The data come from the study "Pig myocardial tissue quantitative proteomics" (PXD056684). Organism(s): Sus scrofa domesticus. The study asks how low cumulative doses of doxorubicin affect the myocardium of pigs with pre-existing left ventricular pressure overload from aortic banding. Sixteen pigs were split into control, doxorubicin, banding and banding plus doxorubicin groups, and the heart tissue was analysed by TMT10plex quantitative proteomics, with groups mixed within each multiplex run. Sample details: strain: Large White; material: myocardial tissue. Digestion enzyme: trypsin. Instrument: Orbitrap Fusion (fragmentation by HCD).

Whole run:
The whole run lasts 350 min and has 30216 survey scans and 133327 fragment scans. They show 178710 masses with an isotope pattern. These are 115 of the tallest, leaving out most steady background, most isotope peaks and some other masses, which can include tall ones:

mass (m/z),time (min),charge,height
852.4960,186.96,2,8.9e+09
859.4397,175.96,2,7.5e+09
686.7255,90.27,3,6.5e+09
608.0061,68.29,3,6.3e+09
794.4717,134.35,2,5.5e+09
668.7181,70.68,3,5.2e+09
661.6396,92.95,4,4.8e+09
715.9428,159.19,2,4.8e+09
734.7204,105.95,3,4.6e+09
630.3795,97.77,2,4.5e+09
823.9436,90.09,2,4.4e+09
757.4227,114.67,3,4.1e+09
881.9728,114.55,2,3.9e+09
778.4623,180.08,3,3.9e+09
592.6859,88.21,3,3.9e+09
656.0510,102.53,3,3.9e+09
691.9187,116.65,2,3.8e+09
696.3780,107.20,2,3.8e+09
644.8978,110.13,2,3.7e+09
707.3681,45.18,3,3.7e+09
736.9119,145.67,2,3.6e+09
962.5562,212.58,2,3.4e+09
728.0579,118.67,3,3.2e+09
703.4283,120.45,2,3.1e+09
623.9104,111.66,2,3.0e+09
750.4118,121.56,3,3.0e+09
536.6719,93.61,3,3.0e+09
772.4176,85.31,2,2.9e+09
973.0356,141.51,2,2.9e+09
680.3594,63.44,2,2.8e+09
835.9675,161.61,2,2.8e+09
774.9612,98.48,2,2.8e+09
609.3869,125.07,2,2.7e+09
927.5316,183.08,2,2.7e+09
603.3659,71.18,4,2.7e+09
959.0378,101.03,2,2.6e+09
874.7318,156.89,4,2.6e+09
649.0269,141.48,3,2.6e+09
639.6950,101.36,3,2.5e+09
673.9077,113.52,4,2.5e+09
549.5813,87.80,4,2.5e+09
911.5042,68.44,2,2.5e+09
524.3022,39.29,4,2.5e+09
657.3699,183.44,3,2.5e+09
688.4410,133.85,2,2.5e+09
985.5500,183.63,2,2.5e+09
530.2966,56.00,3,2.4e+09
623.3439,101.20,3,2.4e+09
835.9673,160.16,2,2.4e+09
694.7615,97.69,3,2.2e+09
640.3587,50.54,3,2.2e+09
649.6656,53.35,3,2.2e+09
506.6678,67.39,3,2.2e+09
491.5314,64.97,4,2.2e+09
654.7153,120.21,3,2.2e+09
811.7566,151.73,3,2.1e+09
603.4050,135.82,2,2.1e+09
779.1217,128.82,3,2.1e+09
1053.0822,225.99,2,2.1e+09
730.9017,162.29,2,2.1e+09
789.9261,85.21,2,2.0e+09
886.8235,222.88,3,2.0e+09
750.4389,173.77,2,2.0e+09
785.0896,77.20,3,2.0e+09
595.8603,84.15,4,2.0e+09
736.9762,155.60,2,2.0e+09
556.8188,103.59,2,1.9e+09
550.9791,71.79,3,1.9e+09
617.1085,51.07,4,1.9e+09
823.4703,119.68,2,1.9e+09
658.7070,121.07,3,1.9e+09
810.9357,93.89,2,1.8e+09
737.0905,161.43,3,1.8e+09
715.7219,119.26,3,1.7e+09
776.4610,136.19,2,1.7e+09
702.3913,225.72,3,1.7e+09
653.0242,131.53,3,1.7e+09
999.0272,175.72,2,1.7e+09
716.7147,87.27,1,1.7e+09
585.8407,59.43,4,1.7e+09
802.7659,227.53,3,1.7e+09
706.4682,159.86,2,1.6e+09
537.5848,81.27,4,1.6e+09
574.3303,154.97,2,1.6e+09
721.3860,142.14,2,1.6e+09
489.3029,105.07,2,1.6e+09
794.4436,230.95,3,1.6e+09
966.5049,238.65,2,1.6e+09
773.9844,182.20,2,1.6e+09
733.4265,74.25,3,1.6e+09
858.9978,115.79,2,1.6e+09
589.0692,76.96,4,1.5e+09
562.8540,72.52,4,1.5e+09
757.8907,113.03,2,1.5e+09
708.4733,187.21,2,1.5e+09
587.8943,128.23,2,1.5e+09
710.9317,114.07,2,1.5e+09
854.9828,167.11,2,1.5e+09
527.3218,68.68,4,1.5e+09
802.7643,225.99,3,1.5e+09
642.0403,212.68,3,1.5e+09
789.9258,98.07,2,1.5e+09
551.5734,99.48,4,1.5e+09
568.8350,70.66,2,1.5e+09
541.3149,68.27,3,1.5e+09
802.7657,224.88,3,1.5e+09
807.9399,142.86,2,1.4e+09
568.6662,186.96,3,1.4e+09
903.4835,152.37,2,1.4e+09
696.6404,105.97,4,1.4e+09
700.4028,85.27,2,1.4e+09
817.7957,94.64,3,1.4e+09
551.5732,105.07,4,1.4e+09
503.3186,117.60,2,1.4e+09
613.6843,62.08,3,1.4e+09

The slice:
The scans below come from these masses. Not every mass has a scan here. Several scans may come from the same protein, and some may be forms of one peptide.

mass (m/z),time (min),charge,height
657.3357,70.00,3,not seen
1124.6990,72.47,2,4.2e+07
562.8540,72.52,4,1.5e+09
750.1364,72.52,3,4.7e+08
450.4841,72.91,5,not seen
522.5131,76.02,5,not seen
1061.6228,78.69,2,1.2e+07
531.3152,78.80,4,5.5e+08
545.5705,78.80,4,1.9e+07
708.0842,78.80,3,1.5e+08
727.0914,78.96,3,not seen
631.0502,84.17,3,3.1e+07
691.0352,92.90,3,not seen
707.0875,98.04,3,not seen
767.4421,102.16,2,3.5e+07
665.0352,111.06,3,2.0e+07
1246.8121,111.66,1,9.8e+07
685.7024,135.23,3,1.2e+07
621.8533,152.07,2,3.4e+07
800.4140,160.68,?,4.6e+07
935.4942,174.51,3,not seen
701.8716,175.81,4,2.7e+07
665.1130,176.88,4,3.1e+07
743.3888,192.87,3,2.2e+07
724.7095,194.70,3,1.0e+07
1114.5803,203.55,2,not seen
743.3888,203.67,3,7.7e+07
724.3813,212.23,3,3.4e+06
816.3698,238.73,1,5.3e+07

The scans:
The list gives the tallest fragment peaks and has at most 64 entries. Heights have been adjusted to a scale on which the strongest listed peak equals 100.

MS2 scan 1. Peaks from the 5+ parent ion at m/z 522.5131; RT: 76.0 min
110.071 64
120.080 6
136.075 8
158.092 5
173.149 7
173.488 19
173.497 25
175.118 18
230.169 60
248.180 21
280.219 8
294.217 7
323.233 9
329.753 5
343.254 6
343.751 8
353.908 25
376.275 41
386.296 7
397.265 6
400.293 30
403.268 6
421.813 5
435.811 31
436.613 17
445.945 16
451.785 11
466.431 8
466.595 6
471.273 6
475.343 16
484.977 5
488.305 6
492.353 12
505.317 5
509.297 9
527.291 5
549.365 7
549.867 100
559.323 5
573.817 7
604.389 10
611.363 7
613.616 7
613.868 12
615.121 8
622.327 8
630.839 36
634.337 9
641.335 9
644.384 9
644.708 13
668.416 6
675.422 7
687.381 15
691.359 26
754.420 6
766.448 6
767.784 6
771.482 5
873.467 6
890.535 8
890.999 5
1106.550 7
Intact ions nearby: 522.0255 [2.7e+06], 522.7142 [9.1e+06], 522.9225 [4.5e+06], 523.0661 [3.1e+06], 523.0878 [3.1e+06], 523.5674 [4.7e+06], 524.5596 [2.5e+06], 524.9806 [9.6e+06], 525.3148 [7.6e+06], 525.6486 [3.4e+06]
Peaks accounted for: y1 376.275 | y2 505.317 | y5(2+) 451.785 | y6(2+) 509.297 | y7(2+) 573.817 | y8(2+) 630.839 | y9(2+) 687.381 | b1(2+) 294.217 | b2(2+) 343.751 | b3(2+) 400.293 | b4(2+) 435.811 | b5(2+) 492.353 | b6(2+) 549.867 | b9(3+) 488.305 | y3-17 644.384 | y8-17(2+) 622.327 | int(QLRE) 527.291 | imm H 110.071 | intact tag 230.169
Proposed peptides:
  [TMT6plex]-K[TMT6plex]VLAIDHLNEDQLREK[TMT6plex], probability 0.99
From: Troponin T, cardiac muscle (Tnnt2, H8WGD3)

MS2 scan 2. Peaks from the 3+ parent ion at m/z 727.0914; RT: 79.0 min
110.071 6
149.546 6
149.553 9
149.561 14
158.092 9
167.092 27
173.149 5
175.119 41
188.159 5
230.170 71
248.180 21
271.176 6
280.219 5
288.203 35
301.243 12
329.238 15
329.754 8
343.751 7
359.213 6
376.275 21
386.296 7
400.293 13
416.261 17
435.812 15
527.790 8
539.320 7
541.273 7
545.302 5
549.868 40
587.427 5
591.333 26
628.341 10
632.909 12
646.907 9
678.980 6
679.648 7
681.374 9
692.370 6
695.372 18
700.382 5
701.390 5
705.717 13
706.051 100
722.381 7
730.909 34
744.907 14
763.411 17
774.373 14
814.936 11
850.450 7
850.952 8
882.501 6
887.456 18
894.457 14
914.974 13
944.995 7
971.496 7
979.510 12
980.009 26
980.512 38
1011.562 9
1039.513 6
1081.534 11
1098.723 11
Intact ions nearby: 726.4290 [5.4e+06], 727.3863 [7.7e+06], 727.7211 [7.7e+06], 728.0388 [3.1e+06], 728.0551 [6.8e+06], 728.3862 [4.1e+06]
Compared with scan 1, the neutral mass is about 429.28 Da lighter. Shared peaks include that scan's b2(2+), b3(2+), b4(2+) and b6(2+).
Peaks accounted for: y1 175.119 | y2 288.203 | y3 416.261 | y6 774.373 | y7 887.456 | y8 1081.534 | y8(2+) 541.273 | b1 587.427 | b2(2+) 343.751 | b3(2+) 400.293 | b4(2+) 435.812 | b6 1098.723 | b6(2+) 549.868 | b7(2+) 646.907 | b11(2+) 882.501 | y1-17 158.092 | y2-17 271.176 | imm H 110.071 | intact tag 230.170
Proposed peptides:
  [TMT6plex]-K[TMT6plex]VLAIDH[Carbamidomethyl]LNEDQLR, probability 0.90
From: Troponin T, cardiac muscle (Tnnt2, H8WGD3)

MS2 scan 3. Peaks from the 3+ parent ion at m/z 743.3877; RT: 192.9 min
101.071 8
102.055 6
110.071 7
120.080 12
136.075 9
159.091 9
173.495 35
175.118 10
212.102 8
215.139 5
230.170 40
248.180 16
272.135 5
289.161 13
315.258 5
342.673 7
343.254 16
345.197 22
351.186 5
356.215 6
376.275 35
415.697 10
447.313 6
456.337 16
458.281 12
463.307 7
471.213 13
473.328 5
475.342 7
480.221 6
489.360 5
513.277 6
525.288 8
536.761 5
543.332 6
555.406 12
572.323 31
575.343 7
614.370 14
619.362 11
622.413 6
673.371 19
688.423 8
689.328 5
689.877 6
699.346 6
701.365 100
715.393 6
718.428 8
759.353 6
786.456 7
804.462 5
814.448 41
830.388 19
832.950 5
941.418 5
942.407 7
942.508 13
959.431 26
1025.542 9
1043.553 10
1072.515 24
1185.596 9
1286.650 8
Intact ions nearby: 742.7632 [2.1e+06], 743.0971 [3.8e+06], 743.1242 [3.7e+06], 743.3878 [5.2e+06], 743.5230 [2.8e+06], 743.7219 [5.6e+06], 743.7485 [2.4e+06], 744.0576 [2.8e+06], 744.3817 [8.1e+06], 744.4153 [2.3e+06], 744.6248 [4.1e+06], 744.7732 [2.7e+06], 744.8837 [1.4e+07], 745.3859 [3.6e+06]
Peaks accounted for: y1 175.118 | y2 289.161 | y5 759.353 | y6 830.388 | y6(2+) 415.697 | y7 959.431 | y7(2+) 480.221 | y8 1072.515 | y8(2+) 536.761 | y9 1185.596 | y10 1286.650 | b1 345.197 | b2 458.281 | b3 572.323 | b4 701.365 | b5 814.448 | b6 942.508 | b7 1043.553 | y2-17 272.135 | y7-18 941.418 | y7-17 942.407 | y7-18(2+) 471.213 | y11-17(2+) 699.346 | b7-18 1025.542 | a4 673.371 | a5 786.456 | int(TL) 215.139 | int(LIE) 356.215 | imm Q 101.071 | imm E 102.055 | imm H 110.071 | imm F 120.080 | intact tag 230.170
Proposed peptides:
  [TMT6plex]-DLNELQTLIEAH[Carbamidomethyl]FENR, probability 0.70
  another sequence or form, probability 0.30
From: Troponin T, cardiac muscle (Tnnt2, H8WGD3), if the peptide is right

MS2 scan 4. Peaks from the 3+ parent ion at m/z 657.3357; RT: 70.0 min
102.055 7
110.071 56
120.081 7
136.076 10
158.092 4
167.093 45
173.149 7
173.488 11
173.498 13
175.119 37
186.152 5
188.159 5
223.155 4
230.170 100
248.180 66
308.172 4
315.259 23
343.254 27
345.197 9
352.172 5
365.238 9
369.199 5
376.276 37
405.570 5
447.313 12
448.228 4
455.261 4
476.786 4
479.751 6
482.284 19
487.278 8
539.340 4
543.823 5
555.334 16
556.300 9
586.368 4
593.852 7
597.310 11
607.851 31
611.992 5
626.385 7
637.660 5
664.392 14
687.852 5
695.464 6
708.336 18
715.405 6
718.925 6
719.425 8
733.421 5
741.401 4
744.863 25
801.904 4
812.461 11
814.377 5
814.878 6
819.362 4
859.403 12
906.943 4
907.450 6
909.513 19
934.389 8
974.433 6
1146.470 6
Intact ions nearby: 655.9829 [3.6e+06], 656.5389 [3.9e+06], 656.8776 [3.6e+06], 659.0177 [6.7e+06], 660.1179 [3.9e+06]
Peaks accounted for: y1 175.119 | y2 369.199 | y3 482.284 | y4 597.310 | y6 859.403 | y7 974.433 | y11(2+) 708.336 | y13(2+) 814.377 | b1 343.254 | b3 555.334 | b5 741.401 | b8(2+) 556.300 | b11(2+) 744.863 | y1-17 158.092 | y2-17 352.172 | a1 315.259 | imm E 102.055 | imm H 110.071 | imm F 120.081 | intact tag 230.170 | y13(2+)+i 814.878
Proposed peptides:
  [TMT6plex]-IPDGERVDFDDIH[Carbamidomethyl]R, probability 0.90
From: Troponin T, cardiac muscle (Tnnt2, H8WGD3)

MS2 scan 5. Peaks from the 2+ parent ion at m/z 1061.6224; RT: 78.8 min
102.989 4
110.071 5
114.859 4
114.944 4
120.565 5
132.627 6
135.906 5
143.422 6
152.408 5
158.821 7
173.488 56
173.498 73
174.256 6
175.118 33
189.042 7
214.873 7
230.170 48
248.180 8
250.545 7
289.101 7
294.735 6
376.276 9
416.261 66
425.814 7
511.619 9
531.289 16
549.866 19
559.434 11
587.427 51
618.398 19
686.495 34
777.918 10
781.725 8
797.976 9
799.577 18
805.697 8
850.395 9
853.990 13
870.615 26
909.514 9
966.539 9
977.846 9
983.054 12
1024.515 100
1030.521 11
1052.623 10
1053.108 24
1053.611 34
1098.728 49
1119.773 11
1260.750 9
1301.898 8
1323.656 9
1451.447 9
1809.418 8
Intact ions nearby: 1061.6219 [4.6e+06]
Against scan 2, the neutral mass is about 57.02 Da lighter. Shared peaks include scan 2's b1, b6, y1 and y3. Shifted by that mass, divided by the ion's charge: that scan's b7(2+) to 618.398, b11(2+) to 853.990, y8 to 1024.515.
Peaks accounted for: y1 175.118 | y3 416.261 | y4 531.289 | y8 1024.515 | y11 1323.656 | b1 587.427 | b2 686.495 | b3 799.577 | b4 870.615 | b6 1098.728 | b7(2+) 618.398 | b11(2+) 853.990 | b12-17(2+) 909.514 | a1 559.434 | precursor-18(2+) 1052.623 | precursor-17(2+) 1053.108 | imm H 110.071 | intact tag 230.170 | precursor-17(2+)+i 1053.611
Proposed peptides:
  [TMT6plex]-K[TMT6plex]VLAIDHLNEDQLR, probability 0.99
From: Troponin T, cardiac muscle (Tnnt2, H8WGD3)

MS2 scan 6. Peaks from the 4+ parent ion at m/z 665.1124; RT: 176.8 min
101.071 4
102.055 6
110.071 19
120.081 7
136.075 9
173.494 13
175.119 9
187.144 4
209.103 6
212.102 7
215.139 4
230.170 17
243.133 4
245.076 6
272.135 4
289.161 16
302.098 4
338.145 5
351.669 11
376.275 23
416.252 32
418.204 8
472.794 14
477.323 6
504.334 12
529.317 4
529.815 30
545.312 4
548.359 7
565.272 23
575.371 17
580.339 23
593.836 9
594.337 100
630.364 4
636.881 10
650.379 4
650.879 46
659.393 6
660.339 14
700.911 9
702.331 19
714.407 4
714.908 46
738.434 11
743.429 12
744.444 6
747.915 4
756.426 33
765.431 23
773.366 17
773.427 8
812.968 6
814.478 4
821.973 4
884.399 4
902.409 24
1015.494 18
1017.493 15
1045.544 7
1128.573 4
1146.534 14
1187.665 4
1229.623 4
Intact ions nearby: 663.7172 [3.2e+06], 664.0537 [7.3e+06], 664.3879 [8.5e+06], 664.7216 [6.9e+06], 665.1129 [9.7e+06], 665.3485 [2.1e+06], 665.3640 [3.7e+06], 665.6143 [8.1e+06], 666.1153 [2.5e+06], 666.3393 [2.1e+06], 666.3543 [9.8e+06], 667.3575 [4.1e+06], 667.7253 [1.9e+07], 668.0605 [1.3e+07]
Peaks accounted for: y1 175.119 | y2 289.161 | y3 418.204 | y4 565.272 | y5 702.331 | y5(2+) 351.669 | y6 773.366 | y7 902.409 | y8 1015.494 | y9 1128.573 | y10 1229.623 | b3(2+) 416.252 | b4(2+) 472.794 | b5(2+) 529.815 | b6 1187.665 | b6(2+) 594.337 | b7(2+) 650.879 | b8(2+) 714.908 | b9(2+) 765.431 | b10(2+) 821.973 | y2-17 272.135 | y7-18 884.399 | b9-18(2+) 756.426 | b10-18(2+) 812.968 | int(TL-28) 187.144 | int(AH) 209.103 | int(TL) 215.139 | int(EL) 243.133 | int(EAH) 338.145 | imm Q 101.071 | imm E 102.055 | imm H 110.071 | imm F 120.081 | intact tag 230.170
Proposed peptides:
  [TMT6plex]-EK[TMT6plex]DLNELQTLIEAHFENR, probability 0.99
From: Troponin T, cardiac muscle (Tnnt2, H8WGD3)

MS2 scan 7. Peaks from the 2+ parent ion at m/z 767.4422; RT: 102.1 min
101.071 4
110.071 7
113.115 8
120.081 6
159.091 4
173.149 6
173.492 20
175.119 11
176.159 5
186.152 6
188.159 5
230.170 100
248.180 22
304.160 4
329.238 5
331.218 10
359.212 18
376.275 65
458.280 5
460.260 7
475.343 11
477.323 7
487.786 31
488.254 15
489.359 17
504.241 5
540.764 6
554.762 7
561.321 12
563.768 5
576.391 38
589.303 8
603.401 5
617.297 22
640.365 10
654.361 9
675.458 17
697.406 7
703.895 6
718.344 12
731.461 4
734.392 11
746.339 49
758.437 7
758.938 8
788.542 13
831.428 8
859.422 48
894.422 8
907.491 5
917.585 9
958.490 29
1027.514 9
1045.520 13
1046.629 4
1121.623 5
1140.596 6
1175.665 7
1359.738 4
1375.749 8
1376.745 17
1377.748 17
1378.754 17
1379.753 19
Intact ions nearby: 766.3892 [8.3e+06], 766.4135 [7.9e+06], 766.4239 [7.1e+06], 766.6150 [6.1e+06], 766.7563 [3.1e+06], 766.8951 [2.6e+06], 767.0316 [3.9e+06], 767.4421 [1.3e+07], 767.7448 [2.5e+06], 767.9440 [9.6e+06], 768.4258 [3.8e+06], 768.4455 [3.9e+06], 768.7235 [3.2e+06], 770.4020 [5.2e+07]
Peaks accounted for: y1 376.275 | y2 489.359 | y3 576.391 | y4 675.458 | y5 788.542 | y6 917.585 | y7 1046.629 | y8 1175.665 | b1 359.212 | b2 488.254 | b3 617.297 | b4 746.339 | b5 859.422 | b6 958.490 | b7 1045.520 | b7-18 1027.514 | b8-18 1140.596 | a1 331.218 | a2 460.260 | a3 589.303 | a4 718.344 | a5 831.428 | precursor-18(2+) 758.437 | intact tag 230.170 | precursor-18(2+)+i 758.938
Proposed peptides:
  [TMT6plex]-EEEELVSLK[TMT6plex], probability 0.99
From: Troponin T, cardiac muscle (Tnnt2, H8WGD3)

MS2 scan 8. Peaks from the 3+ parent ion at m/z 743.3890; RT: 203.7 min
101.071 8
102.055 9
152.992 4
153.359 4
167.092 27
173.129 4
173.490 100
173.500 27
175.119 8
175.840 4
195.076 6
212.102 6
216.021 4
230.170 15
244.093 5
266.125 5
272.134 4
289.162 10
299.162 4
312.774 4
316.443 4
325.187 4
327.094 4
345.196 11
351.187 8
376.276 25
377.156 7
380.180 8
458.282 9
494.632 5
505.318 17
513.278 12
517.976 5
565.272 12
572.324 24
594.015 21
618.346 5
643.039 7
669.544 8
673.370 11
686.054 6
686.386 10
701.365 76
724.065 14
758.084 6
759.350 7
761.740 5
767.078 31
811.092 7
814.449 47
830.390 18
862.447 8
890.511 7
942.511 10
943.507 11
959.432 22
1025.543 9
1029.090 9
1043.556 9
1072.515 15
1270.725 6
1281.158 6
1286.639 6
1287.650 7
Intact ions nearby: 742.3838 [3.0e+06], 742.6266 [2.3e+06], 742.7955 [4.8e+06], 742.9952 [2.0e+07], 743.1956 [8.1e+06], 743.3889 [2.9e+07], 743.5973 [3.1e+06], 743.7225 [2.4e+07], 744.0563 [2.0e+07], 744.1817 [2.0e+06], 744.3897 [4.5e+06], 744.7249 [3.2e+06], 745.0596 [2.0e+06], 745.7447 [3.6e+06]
Against scan 6, this peptide measures about 429.28 Da lighter. The peaks in common include that scan's y1, y2 and y4.
Peaks accounted for: y1 175.119 | y2 289.162 | y4 565.272 | y5 759.350 | y5(2+) 380.180 | y6 830.390 | y7 959.432 | y8 1072.515 | y10 1286.639 | b1 345.196 | b2 458.282 | b3 572.324 | b4 701.365 | b5 814.449 | b6 942.511 | b7 1043.556 | y2-17 272.134 | b7-18 1025.543 | a4 673.370 | imm Q 101.071 | imm E 102.055 | intact tag 230.170 | b6+i 943.507 | y10+i 1287.650
Proposed peptides:
  [TMT6plex]-DLNELQTLIEAH[Carbamidomethyl]FENR, probability 0.75
  another sequence or form, probability 0.25
From: Troponin T, cardiac muscle (Tnnt2, H8WGD3), if the peptide is right

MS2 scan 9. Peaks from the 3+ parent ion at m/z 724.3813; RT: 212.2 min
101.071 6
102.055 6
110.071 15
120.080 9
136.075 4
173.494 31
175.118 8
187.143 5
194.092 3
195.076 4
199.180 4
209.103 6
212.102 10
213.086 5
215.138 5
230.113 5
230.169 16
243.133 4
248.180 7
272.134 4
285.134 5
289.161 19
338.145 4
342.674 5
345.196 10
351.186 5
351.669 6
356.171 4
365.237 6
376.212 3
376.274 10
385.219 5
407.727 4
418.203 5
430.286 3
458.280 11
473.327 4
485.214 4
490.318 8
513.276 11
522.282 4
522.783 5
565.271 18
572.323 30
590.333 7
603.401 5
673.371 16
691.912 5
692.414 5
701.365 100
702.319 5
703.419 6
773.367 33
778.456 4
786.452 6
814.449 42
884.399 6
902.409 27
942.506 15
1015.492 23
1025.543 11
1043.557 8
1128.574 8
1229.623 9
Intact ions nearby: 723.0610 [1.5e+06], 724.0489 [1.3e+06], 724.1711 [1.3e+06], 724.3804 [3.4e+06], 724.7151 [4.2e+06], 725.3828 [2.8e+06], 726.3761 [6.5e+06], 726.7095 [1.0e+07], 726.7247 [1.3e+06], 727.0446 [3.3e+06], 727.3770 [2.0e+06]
Compared with scan 6, this peptide measures about 486.30 Da lighter. Recurring here: that scan's y3, y4, y5(2+), y6, y7, y8, y9 and y10. Moved by the same mass: that scan's b6 to 701.365 (b4 here).
Peaks accounted for: y1 175.118 | y2 289.161 | y3 418.203 | y4 565.271 | y5(2+) 351.669 | y6 773.367 | y7 902.409 | y8 1015.492 | y9 1128.574 | y10 1229.623 | b1 345.196 | b2 458.280 | b3 572.323 | b4 701.365 | b5 814.449 | b6 942.506 | b7 1043.557 | y2-17 272.134 | y7-18 884.399 | b7-18 1025.543 | a2 430.286 | a4 673.371 | a5 786.452 | int(TL-28) 187.143 | int(AH) 209.103 | int(QT-18) 212.102 | int(TL) 215.138 | int(QT) 230.113 | int(EL) 243.133 | int(HF) 285.134 | int(EAH) 338.145 | int(AHF) 356.171 | int(EAHF) 485.214 | imm Q 101.071 | imm E 102.055 | imm H 110.071 | imm F 120.080 | intact tag 230.169
Proposed peptides:
  [TMT6plex]-DLNELQTLIEAHFENR, probability 0.99
From: Troponin T, cardiac muscle (Tnnt2, H8WGD3)

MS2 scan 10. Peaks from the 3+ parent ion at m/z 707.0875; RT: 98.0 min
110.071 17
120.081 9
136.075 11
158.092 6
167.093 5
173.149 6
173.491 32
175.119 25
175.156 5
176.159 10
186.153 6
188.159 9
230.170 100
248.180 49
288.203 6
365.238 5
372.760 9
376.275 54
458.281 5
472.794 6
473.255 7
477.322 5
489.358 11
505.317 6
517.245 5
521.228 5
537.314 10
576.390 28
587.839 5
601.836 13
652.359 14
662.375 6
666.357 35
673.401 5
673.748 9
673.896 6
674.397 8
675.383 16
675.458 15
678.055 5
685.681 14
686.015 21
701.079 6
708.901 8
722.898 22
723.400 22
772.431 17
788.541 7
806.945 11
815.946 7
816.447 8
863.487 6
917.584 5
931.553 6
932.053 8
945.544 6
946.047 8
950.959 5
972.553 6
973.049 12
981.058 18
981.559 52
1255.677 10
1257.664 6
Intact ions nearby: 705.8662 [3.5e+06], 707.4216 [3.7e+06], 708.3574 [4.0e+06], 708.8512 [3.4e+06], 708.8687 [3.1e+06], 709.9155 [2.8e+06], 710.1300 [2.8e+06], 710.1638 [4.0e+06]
Relative to scan 7, the neutral mass is about 585.37 Da heavier. Shared peaks include scan 7's y1, y2, y3, y4, y5 and y6.
Peaks accounted for: y1 376.275 | y2 489.358 | y3 576.390 | y4 675.458 | y5 788.541 | y6 917.584 | b1 458.281 | b3(2+) 472.794 | b4(2+) 537.314 | b5(2+) 601.836 | b6(2+) 666.357 | b7(2+) 722.898 | b8(2+) 772.431 | b9(2+) 815.946 | b9-18(2+) 806.945 | b10-18(2+) 863.487 | precursor-18(3+) 701.079 | intact tag 230.170 | b7(2+)+i 723.400 | b9(2+)+i 816.447
Proposed peptides:
  [TMT6plex]-K[Succinyl]K[TMT6plex]EEEELVSLK[TMT6plex], probability 0.90
From: Troponin T, cardiac muscle (Tnnt2, H8WGD3)

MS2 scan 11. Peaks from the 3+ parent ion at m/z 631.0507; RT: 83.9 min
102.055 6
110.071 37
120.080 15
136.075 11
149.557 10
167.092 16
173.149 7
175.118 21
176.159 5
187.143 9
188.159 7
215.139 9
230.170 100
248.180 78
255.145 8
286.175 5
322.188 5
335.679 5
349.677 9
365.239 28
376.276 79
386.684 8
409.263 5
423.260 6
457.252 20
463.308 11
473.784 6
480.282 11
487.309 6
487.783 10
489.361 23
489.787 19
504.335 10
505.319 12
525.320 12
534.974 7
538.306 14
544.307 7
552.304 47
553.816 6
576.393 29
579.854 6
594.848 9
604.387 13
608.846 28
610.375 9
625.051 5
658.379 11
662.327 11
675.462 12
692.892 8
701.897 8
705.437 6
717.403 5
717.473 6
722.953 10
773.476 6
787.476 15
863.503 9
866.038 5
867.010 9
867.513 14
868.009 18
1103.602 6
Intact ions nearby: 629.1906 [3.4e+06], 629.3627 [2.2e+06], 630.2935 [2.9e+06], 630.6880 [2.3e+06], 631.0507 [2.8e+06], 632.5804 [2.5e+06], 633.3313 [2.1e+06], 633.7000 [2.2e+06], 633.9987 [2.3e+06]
Against scan 7, this peptide measures about 357.26 Da heavier. The peaks in common include that scan's y1, y2, y3 and y4. Moved by the same mass: that scan's b4 to 1103.602 (b5 here).
Peaks accounted for: y1 376.276 | y2 489.361 | y3 576.393 | y4 675.462 | b3(2+) 423.260 | b4(2+) 487.783 | b5 1103.602 | b5(2+) 552.304 | b6(2+) 608.846 | b7(2+) 658.379 | b8(2+) 701.897 | b8-18(2+) 692.892 | precursor-18(3+) 625.051 | imm E 102.055 | intact tag 230.170
Proposed peptides:
  [TMT6plex]-K[TMT6plex]EEEELVSLK[TMT6plex], probability 0.99
From: Troponin T, cardiac muscle (Tnnt2, H8WGD3)

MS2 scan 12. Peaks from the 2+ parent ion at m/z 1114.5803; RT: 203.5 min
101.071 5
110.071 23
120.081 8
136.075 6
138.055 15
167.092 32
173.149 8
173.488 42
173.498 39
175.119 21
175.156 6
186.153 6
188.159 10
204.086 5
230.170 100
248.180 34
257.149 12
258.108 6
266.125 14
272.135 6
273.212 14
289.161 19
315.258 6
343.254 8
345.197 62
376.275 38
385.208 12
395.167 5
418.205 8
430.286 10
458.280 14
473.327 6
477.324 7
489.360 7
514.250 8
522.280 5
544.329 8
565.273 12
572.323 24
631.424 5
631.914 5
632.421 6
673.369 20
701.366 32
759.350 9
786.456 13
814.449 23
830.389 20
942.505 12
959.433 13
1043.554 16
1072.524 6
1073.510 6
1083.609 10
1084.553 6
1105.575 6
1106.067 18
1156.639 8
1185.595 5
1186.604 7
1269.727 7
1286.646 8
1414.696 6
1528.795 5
Against scan 9, the neutral mass is about 57.02 Da heavier. The peaks in common include scan 9's b4, b5, b6, b7, y1, y2, y3 and y4. Shifted by that mass: that scan's y6 to 830.389, y7 to 959.433, y8 to 1072.524, y9 to 1185.595, y10 to 1286.646.
Peaks accounted for: y1 175.119 | y2 289.161 | y3 418.205 | y4 565.273 | y5 759.350 | y6 830.389 | y7 959.433 | y8 1072.524 | y9 1185.595 | y10 1286.646 | y11 1414.696 | b1 345.197 | b2 458.280 | b3 572.323 | b4 701.366 | b5 814.449 | b6 942.505 | b7 1043.554 | b8 1156.639 | b9 1269.727 | y2-17 272.135 | a2 430.286 | a3 544.329 | a4 673.369 | a5 786.456 | precursor-18(2+) 1105.575 | precursor-17(2+) 1106.067 | int(AH[Carbamidomethyl]) 266.125 | int(EAH[Carbamidomethyl]) 395.167 | imm Q 101.071 | imm H 110.071 | imm F 120.081 | intact tag 230.170 | y9+i 1186.604
Proposed peptides:
  [TMT6plex]-DLNELQTLIEAH[Carbamidomethyl]FENR, probability 0.90
From: Troponin T, cardiac muscle (Tnnt2, H8WGD3)

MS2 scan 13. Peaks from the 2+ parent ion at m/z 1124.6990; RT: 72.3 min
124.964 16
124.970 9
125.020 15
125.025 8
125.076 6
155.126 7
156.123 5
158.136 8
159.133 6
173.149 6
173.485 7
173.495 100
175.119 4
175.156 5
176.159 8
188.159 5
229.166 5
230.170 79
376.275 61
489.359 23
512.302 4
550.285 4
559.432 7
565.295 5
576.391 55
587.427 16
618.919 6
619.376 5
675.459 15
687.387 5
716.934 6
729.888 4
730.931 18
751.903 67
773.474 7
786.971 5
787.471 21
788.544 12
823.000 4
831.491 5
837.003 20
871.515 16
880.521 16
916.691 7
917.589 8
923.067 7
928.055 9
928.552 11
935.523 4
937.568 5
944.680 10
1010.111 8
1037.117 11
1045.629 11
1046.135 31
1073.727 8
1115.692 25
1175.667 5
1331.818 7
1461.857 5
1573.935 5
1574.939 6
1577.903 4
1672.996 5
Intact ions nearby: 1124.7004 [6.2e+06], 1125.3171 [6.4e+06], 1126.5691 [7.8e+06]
Compared with scan 10, the neutral mass is about 129.14 Da heavier. The peaks in common include scan 10's y1, y2, y3, y4, y5 and y6. Shifted by that mass, divided by the ion's charge: scan 10's b1 to 587.427, b6(2+) to 730.931, b7(2+) to 787.471, b8(2+) to 837.003, b9(2+) to 880.521.
Peaks accounted for: y1 376.275 | y2 489.359 | y3 576.391 | y4 675.459 | y5 788.544 | y6 917.589 | y8 1175.667 | y10(2+) 831.491 | b1 587.427 | b2 944.680 | b3 1073.727 | b5 1331.818 | b6(2+) 730.931 | b7 1573.935 | b7(2+) 787.471 | b8 1672.996 | b8(2+) 837.003 | b9(2+) 880.521 | b9-18(2+) 871.515 | b10-18(2+) 928.055 | b10-17(2+) 928.552 | a1 559.432 | a2 916.691 | precursor-18(2+) 1115.692 | intact tag 230.170 | b7+i 1574.939
Proposed peptides:
  [TMT6plex]-K[TMT6plex]K[TMT6plex]EEEELVSLK[TMT6plex], probability 0.99
From: Troponin T, cardiac muscle (Tnnt2, H8WGD3)

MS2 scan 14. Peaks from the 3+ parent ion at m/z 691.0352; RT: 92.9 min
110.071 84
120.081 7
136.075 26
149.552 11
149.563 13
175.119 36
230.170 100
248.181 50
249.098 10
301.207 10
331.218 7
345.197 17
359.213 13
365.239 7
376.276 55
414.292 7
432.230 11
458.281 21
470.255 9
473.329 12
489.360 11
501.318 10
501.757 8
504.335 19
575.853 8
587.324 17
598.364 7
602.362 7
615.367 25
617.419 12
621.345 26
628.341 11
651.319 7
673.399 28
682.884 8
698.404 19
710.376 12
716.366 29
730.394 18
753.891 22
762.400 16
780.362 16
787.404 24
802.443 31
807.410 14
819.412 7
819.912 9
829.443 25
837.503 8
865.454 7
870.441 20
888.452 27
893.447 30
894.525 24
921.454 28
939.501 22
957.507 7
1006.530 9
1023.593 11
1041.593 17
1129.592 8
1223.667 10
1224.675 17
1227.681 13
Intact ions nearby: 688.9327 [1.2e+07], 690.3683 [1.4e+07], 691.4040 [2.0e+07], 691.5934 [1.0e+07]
Peaks accounted for: y1 376.276 | y2 504.335 | y3 617.419 | y5 837.503 | y6 894.525 | y7 1041.593 | b1 301.207 | b2 414.292 | b4 615.367 | b5 762.400 | b6 893.447 | b5-64 698.404 | b6-64 829.443 | a3 473.329 | a6 865.454 | imm H 110.071 | imm F 120.081 | imm Y 136.075 | intact tag 230.170
Proposed peptides:
  [TMT6plex]-ALSNM[Oxidation]MHFGGYIQK[TMT6plex], probability 0.95
From: Troponin T, cardiac muscle (Tnnt2, H8WGD3)
Probable second peptide in the scan: [TMT6plex]-EYEELIK[TMT6plex]/2 at m/z 691.40, with y2 489.360 | b3 651.319 | b4 780.362 | b6 1006.530 | y6 1023.593

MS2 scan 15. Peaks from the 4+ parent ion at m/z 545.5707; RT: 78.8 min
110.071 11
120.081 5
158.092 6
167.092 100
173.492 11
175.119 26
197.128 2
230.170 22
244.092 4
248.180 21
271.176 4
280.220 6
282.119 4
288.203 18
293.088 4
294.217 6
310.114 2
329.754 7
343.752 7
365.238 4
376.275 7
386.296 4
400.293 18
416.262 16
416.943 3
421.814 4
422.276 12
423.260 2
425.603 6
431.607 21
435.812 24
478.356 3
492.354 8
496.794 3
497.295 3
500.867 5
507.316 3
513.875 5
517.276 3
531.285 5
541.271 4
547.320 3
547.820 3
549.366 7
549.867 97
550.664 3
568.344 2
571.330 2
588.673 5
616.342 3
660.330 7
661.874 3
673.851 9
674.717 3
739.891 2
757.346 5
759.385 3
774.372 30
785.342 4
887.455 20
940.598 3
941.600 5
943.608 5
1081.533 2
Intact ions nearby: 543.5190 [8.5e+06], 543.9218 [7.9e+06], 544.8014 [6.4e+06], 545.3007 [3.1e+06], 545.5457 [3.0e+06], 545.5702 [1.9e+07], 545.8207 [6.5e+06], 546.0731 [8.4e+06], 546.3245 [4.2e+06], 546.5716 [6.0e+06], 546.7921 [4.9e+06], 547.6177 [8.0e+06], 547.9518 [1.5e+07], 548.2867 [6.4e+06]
The same neutral mass as scan 2, in a different charge state and at about the same time. The peaks in common include scan 2's b6(2+), y1, y2, y3, y6, y7, y8 and y8(2+).
Peaks accounted for: y1 175.119 | y2 288.203 | y3 416.262 | y4 531.285 | y5 660.330 | y6 774.372 | y7 887.455 | y8 1081.533 | y8(2+) 541.271 | b1(2+) 294.217 | b2(2+) 343.752 | b3(2+) 400.293 | b4(2+) 435.812 | b5(2+) 492.354 | b6(2+) 549.867 | b7(3+) 431.607 | b9(3+) 507.316 | b11(3+) 588.673 | y1-17 158.092 | y2-17 271.176 | y6-17 757.346 | int(NE) 244.092 | int(DH[Carbamidomethyl]-28) 282.119 | int(DH[Carbamidomethyl]) 310.114 | imm H 110.071 | intact tag 230.170
Proposed peptides:
  [TMT6plex]-K[TMT6plex]VLAIDH[Carbamidomethyl]LNEDQLR, probability 0.90
From: Troponin T, cardiac muscle (Tnnt2, H8WGD3)

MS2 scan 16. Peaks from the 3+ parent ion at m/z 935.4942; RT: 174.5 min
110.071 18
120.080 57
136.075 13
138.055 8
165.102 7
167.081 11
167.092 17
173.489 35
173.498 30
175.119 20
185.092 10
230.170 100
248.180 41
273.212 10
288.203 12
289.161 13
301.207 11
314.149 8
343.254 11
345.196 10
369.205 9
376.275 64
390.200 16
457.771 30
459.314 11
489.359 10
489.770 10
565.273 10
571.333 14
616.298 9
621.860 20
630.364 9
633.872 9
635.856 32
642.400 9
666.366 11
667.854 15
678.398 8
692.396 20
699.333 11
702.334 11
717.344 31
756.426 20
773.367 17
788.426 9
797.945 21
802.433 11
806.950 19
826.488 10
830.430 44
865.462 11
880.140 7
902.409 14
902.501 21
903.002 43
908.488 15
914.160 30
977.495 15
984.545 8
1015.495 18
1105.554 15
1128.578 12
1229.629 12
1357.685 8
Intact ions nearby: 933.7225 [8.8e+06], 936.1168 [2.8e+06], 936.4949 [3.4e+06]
Relative to scan 6, this peptide measures about 147.04 Da heavier. Recurring here: scan 6's y2, y4, y5, y6, y7, y8, y9 and y10. Moved by the same mass, divided by the ion's charge: that scan's b3(2+) to 489.770 (b4(2+) here), b6(2+) to 667.854 (b7(2+) here), b8(2+) to 788.426 (b9(2+) here).
Peaks accounted for: y1 175.119 | y2 289.161 | y4 565.273 | y5 702.334 | y6 773.367 | y7 902.409 | y8 1015.495 | y9 1128.578 | y10 1229.629 | y11 1357.685 | b4(2+) 489.770 | b7(2+) 667.854 | b9(2+) 788.426 | b10-17(2+) 830.430 | precursor-64(3+) 914.160 | imm H 110.071 | imm F 120.080 | intact tag 230.170
Proposed peptides:
  [TMT6plex]-M[Oxidation]EK[TMT6plex]DLNELQTLIEAHFENR, probability 0.99
From: Troponin T, cardiac muscle (Tnnt2, H8WGD3)

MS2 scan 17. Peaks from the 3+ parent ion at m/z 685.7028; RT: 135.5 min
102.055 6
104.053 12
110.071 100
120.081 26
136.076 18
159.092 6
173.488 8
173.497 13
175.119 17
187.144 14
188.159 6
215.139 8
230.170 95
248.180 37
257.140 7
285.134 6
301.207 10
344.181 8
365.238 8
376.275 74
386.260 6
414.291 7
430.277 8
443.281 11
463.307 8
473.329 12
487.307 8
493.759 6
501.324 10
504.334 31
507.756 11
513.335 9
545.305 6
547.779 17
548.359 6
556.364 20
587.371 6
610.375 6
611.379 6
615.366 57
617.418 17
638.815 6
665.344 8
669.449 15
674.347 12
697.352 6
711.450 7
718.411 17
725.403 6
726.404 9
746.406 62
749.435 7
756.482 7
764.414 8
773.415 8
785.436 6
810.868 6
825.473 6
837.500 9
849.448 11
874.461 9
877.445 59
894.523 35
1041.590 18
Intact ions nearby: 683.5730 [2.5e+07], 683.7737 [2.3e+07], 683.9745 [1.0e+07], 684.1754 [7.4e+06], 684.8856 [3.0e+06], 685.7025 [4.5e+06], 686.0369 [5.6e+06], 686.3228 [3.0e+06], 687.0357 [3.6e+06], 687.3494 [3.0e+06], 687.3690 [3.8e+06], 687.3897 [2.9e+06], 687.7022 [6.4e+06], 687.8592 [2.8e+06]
Against scan 14, this peptide measures about 16.00 Da lighter. The peaks in common include scan 14's b2, b4, y1, y2, y3, y5, y6 and y7. Moved by the same mass: scan 14's b5 to 746.406, b6 to 877.445.
Peaks accounted for: y1 376.275 | y2 504.334 | y3 617.418 | y5 837.500 | y6 894.523 | y7 1041.590 | b1 301.207 | b2 414.291 | b3 501.324 | b4 615.366 | b5 746.406 | b6 877.445 | b7(2+) 507.756 | y2-17 487.307 | a3 473.329 | a4 587.371 | a5 718.411 | a6 849.448 | int(HF-28) 257.140 | int(HF) 285.134 | imm M 104.053 | imm H 110.071 | imm F 120.081 | imm Y 136.076 | intact tag 230.170
Proposed peptides:
  [TMT6plex]-ALSNMMHFGGYIQK[TMT6plex], probability 0.99
From: Troponin T, cardiac muscle (Tnnt2, H8WGD3)

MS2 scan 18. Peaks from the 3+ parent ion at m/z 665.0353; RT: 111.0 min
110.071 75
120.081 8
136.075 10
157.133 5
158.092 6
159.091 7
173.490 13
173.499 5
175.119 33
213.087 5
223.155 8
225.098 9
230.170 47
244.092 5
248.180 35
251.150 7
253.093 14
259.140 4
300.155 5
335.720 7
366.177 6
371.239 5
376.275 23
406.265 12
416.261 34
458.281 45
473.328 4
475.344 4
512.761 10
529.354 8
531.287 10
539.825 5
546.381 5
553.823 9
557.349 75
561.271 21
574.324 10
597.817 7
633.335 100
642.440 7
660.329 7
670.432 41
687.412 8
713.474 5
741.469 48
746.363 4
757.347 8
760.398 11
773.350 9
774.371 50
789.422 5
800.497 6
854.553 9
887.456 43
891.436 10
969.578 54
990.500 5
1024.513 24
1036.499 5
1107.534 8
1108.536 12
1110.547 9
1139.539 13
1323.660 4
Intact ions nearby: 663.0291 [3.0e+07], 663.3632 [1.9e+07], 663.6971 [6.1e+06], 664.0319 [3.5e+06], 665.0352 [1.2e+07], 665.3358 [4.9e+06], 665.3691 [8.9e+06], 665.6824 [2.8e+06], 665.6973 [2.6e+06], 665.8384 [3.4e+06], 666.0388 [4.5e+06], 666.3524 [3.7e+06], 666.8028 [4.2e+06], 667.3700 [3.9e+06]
Against scan 5, the neutral mass is about 129.15 Da lighter. The peaks in common include scan 5's y1, y3, y4, y8 and y11. Moved by the same mass: scan 5's b1 to 458.281, b2 to 557.349, b3 to 670.432, b4 to 741.469, b6 to 969.578.
Peaks accounted for: y1 175.119 | y3 416.261 | y4 531.287 | y5 660.329 | y6 774.371 | y7 887.456 | y8 1024.513 | y8(2+) 512.761 | y9 1139.539 | y11 1323.660 | b1 458.281 | b2 557.349 | b3 670.432 | b3(2+) 335.720 | b4 741.469 | b4(2+) 371.239 | b5 854.553 | b6 969.578 | b7(2+) 553.823 | b11(2+) 789.422 | y1-17 158.092 | y6-17 757.347 | y9-18(2+) 561.271 | a2 529.354 | a3 642.440 | a4 713.474 | int(HL-28) 223.155 | int(DH-28) 225.098 | int(NE) 244.092 | int(HL) 251.150 | int(DH) 253.093 | int(AID) 300.155 | int(IDH) 366.177 | imm H 110.071 | intact tag 230.170
Proposed peptides:
  [TMT6plex]-K[Succinyl]VLAIDHLNEDQLR, probability 0.90
From: Troponin T, cardiac muscle (Tnnt2, H8WGD3)

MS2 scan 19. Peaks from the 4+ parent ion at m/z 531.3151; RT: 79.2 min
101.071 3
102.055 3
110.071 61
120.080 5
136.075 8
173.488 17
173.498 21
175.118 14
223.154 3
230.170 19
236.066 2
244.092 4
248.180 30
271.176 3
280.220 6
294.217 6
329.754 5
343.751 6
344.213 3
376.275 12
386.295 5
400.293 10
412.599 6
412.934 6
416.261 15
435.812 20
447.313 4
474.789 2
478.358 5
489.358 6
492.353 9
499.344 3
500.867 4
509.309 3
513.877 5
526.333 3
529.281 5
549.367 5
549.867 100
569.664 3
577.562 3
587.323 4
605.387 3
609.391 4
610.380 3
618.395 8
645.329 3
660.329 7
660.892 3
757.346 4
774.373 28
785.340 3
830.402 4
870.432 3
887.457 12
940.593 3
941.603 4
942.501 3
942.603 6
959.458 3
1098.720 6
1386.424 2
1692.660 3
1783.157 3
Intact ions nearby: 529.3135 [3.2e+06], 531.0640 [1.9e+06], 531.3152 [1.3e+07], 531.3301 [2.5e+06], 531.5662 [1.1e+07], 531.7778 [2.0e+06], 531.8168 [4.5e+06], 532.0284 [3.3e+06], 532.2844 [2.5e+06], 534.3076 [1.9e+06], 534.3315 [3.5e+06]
Same neutral mass as scan 5, in a different charge state and at about the same time. Recurring here: scan 5's b6, b7(2+), y1 and y3.
Peaks accounted for: y1 175.118 | y3 416.261 | y5 660.329 | y6 774.373 | y7 887.457 | b1(2+) 294.217 | b2(2+) 343.751 | b3(2+) 400.293 | b4(2+) 435.812 | b5(2+) 492.353 | b6 1098.720 | b6(2+) 549.867 | b7(2+) 618.395 | b7(3+) 412.599 | b11(3+) 569.664 | y2-17 271.176 | y6-17 757.346 | y7-17 870.432 | b7-18(2+) 609.391 | int(NE) 244.092 | imm Q 101.071 | imm E 102.055 | imm H 110.071 | intact tag 230.170 | b7(3+)+i 412.934
Proposed peptides:
  [TMT6plex]-K[TMT6plex]VLAIDHLNEDQLR, probability 0.99
From: Troponin T, cardiac muscle (Tnnt2, H8WGD3)

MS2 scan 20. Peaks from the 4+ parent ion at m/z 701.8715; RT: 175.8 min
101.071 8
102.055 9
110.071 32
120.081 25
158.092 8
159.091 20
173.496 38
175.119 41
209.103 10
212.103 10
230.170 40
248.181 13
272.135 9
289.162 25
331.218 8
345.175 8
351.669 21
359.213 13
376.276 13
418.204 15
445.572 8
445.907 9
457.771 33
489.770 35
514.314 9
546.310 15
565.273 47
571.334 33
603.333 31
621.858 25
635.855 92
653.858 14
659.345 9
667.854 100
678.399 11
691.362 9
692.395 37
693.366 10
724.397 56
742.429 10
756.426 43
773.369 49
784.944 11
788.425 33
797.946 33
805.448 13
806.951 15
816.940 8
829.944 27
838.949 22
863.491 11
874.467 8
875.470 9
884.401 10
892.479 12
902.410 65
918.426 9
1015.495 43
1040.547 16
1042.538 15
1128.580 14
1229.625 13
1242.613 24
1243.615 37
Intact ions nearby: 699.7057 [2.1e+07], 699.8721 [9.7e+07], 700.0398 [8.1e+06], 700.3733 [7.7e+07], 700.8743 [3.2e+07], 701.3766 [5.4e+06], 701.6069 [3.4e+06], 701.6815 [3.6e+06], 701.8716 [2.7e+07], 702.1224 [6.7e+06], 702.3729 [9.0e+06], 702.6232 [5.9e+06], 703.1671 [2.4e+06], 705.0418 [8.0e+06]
Same neutral mass as scan 16, in a different charge state. Shared peaks include scan 16's y1, y2, y4, y6, y7, y8, y9 and y10.
Peaks accounted for: y1 175.119 | y2 289.162 | y3 418.204 | y4 565.273 | y5(2+) 351.669 | y6 773.369 | y7 902.410 | y8 1015.495 | y9 1128.580 | y10 1229.625 | b4(2+) 489.770 | b5(2+) 546.310 | b6(2+) 603.333 | b7(2+) 667.854 | b8(2+) 724.397 | b9(2+) 788.425 | b10(2+) 838.949 | y1-17 158.092 | y2-17 272.135 | y7-18 884.401 | b7-17(2+) 659.345 | b10-18(2+) 829.944 | int(AH) 209.103 | imm Q 101.071 | imm E 102.055 | imm H 110.071 | imm F 120.081 | intact tag 230.170
Proposed peptides:
  [TMT6plex]-M[Oxidation]EK[TMT6plex]DLNELQTLIEAHFENR, probability 0.99
From: Troponin T, cardiac muscle (Tnnt2, H8WGD3)

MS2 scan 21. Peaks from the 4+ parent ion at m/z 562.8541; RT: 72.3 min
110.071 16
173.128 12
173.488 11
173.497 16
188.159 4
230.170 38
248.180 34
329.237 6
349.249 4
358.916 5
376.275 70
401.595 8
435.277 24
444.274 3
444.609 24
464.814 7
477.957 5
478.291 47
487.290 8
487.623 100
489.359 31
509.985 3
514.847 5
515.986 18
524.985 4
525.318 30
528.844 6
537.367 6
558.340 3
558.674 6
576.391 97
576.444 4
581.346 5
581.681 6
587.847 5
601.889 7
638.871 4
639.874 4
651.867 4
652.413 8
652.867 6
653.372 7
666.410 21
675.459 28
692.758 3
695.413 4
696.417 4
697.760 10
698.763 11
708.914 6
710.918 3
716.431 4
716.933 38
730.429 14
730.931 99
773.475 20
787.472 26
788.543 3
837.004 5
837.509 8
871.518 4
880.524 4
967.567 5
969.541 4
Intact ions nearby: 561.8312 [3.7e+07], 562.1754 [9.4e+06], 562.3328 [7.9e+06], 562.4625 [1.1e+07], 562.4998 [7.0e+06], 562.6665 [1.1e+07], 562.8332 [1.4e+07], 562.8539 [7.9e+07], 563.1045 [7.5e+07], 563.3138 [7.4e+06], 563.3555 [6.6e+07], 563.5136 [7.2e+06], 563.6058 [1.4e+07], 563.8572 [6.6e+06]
The same neutral mass as scan 13, at another charge and at about the same time. The peaks in common include that scan's b7(2+), b8(2+), b9(2+), y1, y2, y3, y4 and y5.
Peaks accounted for: y1 376.275 | y2 489.359 | y3 576.391 | y4 675.459 | y5 788.543 | b3(2+) 537.367 | b4(2+) 601.889 | b4(3+) 401.595 | b5(2+) 666.410 | b5(3+) 444.609 | b6(2+) 730.931 | b6(3+) 487.623 | b7(2+) 787.472 | b7(3+) 525.318 | b8(2+) 837.004 | b8(3+) 558.340 | b9(2+) 880.524 | b9-18(2+) 871.518 | intact tag 230.170 | b8(3+)+i 558.674 | b8(2+)+i 837.509
Proposed peptides:
  [TMT6plex]-K[TMT6plex]K[TMT6plex]EEEELVSLK[TMT6plex], probability 0.99
From: Troponin T, cardiac muscle (Tnnt2, H8WGD3)

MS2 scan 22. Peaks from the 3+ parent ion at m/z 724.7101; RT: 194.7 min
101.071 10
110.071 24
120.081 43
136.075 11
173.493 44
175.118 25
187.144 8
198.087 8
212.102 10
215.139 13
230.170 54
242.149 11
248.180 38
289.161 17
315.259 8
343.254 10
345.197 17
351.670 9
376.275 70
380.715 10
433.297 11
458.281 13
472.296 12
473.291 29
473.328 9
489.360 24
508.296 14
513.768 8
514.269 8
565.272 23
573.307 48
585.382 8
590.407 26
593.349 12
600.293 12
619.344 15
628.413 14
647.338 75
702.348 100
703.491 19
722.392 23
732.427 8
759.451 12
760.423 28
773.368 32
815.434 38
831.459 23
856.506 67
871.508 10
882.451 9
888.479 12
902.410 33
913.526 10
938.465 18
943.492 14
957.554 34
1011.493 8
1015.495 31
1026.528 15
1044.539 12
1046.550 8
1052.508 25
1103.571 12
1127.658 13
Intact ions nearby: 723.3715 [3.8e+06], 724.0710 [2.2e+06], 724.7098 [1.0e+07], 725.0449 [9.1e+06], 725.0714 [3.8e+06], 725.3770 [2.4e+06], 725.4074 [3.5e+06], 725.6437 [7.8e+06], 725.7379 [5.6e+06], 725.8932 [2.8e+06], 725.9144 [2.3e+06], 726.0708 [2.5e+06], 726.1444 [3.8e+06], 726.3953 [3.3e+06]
Against scan 9, the neutral mass is about 0.99 Da heavier. Shared peaks include scan 9's b2, y1, y2, y4, y5(2+), y6, y7 and y8. Moved by the same mass: that scan's b3 to 573.307, b4 to 702.348, b5 to 815.434, b6 to 943.492, b7 to 1044.539.
Peaks accounted for: y1 175.118 | y2 289.161 | y4 565.272 | y5(2+) 351.670 | y6 773.368 | y7 902.410 | y8 1015.495 | b1 345.197 | b2 458.281 | b3 573.307 | b4 702.348 | b5 815.434 | b6 943.492 | b7 1044.539 | b7-18 1026.528 | imm Q 101.071 | imm H 110.071 | imm F 120.081 | intact tag 230.170
Proposed peptides:
  [TMT6plex]-DLN[Deamidated]ELQTLIEAHFENR, probability 0.99
From: Troponin T, cardiac muscle (Tnnt2, H8WGD3)

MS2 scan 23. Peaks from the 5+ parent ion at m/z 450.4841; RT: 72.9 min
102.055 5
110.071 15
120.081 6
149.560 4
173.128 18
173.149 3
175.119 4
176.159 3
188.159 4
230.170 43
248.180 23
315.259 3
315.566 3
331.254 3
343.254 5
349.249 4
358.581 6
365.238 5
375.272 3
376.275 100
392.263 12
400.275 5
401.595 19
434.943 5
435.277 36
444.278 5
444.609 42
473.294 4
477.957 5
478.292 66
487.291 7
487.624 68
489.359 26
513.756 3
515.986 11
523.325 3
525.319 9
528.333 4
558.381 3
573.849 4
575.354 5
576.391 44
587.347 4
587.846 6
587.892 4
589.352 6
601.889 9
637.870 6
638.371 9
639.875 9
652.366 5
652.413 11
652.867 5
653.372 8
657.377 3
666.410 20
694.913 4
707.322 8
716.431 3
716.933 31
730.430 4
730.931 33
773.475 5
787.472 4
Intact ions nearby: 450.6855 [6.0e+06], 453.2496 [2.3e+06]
Same neutral mass as scan 13, at another charge. Shared peaks include scan 13's b6(2+), b7(2+), y1, y2 and y3.
Peaks accounted for: y1 376.275 | y2 489.359 | y3 576.391 | y9(2+) 652.867 | b2(3+) 315.566 | b3(3+) 358.581 | b4(2+) 601.889 | b4(3+) 401.595 | b5(2+) 666.410 | b5(3+) 444.609 | b6(2+) 730.931 | b6(3+) 487.624 | b7(2+) 787.472 | b7(3+) 525.319 | b9(3+) 587.347 | y3-18 558.381 | imm E 102.055 | intact tag 230.170 | y9(2+)+i 653.372
Proposed peptides:
  [TMT6plex]-K[TMT6plex]K[TMT6plex]EEEELVSLK[TMT6plex], probability 0.99
From: Troponin T, cardiac muscle (Tnnt2, H8WGD3)

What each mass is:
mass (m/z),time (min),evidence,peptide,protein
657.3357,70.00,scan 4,[TMT6plex]-IPDGERVDFDDIH[Carbamidomethyl]R,Tnnt2
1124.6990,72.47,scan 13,[TMT6plex]-K[TMT6plex]K[TMT6plex]EEEELVSLK[TMT6plex],Tnnt2
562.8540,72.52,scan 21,[TMT6plex]-K[TMT6plex]K[TMT6plex]EEEELVSLK[TMT6plex],Tnnt2
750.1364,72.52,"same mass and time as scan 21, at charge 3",[TMT6plex]-K[TMT6plex]K[TMT6plex]EEEELVSLK[TMT6plex],Tnnt2
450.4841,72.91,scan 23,[TMT6plex]-K[TMT6plex]K[TMT6plex]EEEELVSLK[TMT6plex],Tnnt2
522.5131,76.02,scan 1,[TMT6plex]-K[TMT6plex]VLAIDHLNEDQLREK[TMT6plex],Tnnt2
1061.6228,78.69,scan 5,[TMT6plex]-K[TMT6plex]VLAIDHLNEDQLR,Tnnt2
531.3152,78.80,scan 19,[TMT6plex]-K[TMT6plex]VLAIDHLNEDQLR,Tnnt2
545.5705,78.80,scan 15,[TMT6plex]-K[TMT6plex]VLAIDH[Carbamidomethyl]LNEDQLR,Tnnt2
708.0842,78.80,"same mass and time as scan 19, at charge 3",[TMT6plex]-K[TMT6plex]VLAIDHLNEDQLR,Tnnt2
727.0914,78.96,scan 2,[TMT6plex]-K[TMT6plex]VLAIDH[Carbamidomethyl]LNEDQLR,Tnnt2
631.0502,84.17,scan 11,[TMT6plex]-K[TMT6plex]EEEELVSLK[TMT6plex],Tnnt2
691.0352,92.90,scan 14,[TMT6plex]-ALSNM[Oxidation]MHFGGYIQK[TMT6plex],Tnnt2
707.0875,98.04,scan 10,[TMT6plex]-K[Succinyl]K[TMT6plex]EEEELVSLK[TMT6plex],Tnnt2
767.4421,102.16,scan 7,[TMT6plex]-EEEELVSLK[TMT6plex],Tnnt2
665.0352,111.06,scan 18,[TMT6plex]-K[Succinyl]VLAIDHLNEDQLR,Tnnt2
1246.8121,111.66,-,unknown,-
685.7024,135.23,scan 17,[TMT6plex]-ALSNMMHFGGYIQK[TMT6plex],Tnnt2
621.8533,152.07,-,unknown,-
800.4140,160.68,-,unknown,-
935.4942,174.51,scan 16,[TMT6plex]-M[Oxidation]EK[TMT6plex]DLNELQTLIEAHFENR,Tnnt2
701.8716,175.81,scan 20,[TMT6plex]-M[Oxidation]EK[TMT6plex]DLNELQTLIEAHFENR,Tnnt2
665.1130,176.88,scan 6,[TMT6plex]-EK[TMT6plex]DLNELQTLIEAHFENR,Tnnt2
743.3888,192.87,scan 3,[TMT6plex]-DLNELQTLIEAH[Carbamidomethyl]FENR (uncertain),"Tnnt2, if the peptide is right"
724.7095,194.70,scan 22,[TMT6plex]-DLN[Deamidated]ELQTLIEAHFENR,Tnnt2
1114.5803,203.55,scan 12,[TMT6plex]-DLNELQTLIEAH[Carbamidomethyl]FENR,Tnnt2
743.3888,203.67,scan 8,[TMT6plex]-DLNELQTLIEAH[Carbamidomethyl]FENR (uncertain),"Tnnt2, if the peptide is right"
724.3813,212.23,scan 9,[TMT6plex]-DLNELQTLIEAHFENR,Tnnt2
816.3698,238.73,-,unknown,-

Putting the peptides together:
- Scans 1, 2, 4, 5, 6, 7, 9, 10, 11, 12, 13, 14, 15, 16, 17, 18, 19, 20, 21, 22 and 23: 10 peptides of Troponin T, cardiac muscle (Tnnt2, H8WGD3). These scans cover residues 89-102, 105-134, 187-200 and 226-241 of its 297 residues. Scans 3 and 8 may belong here too.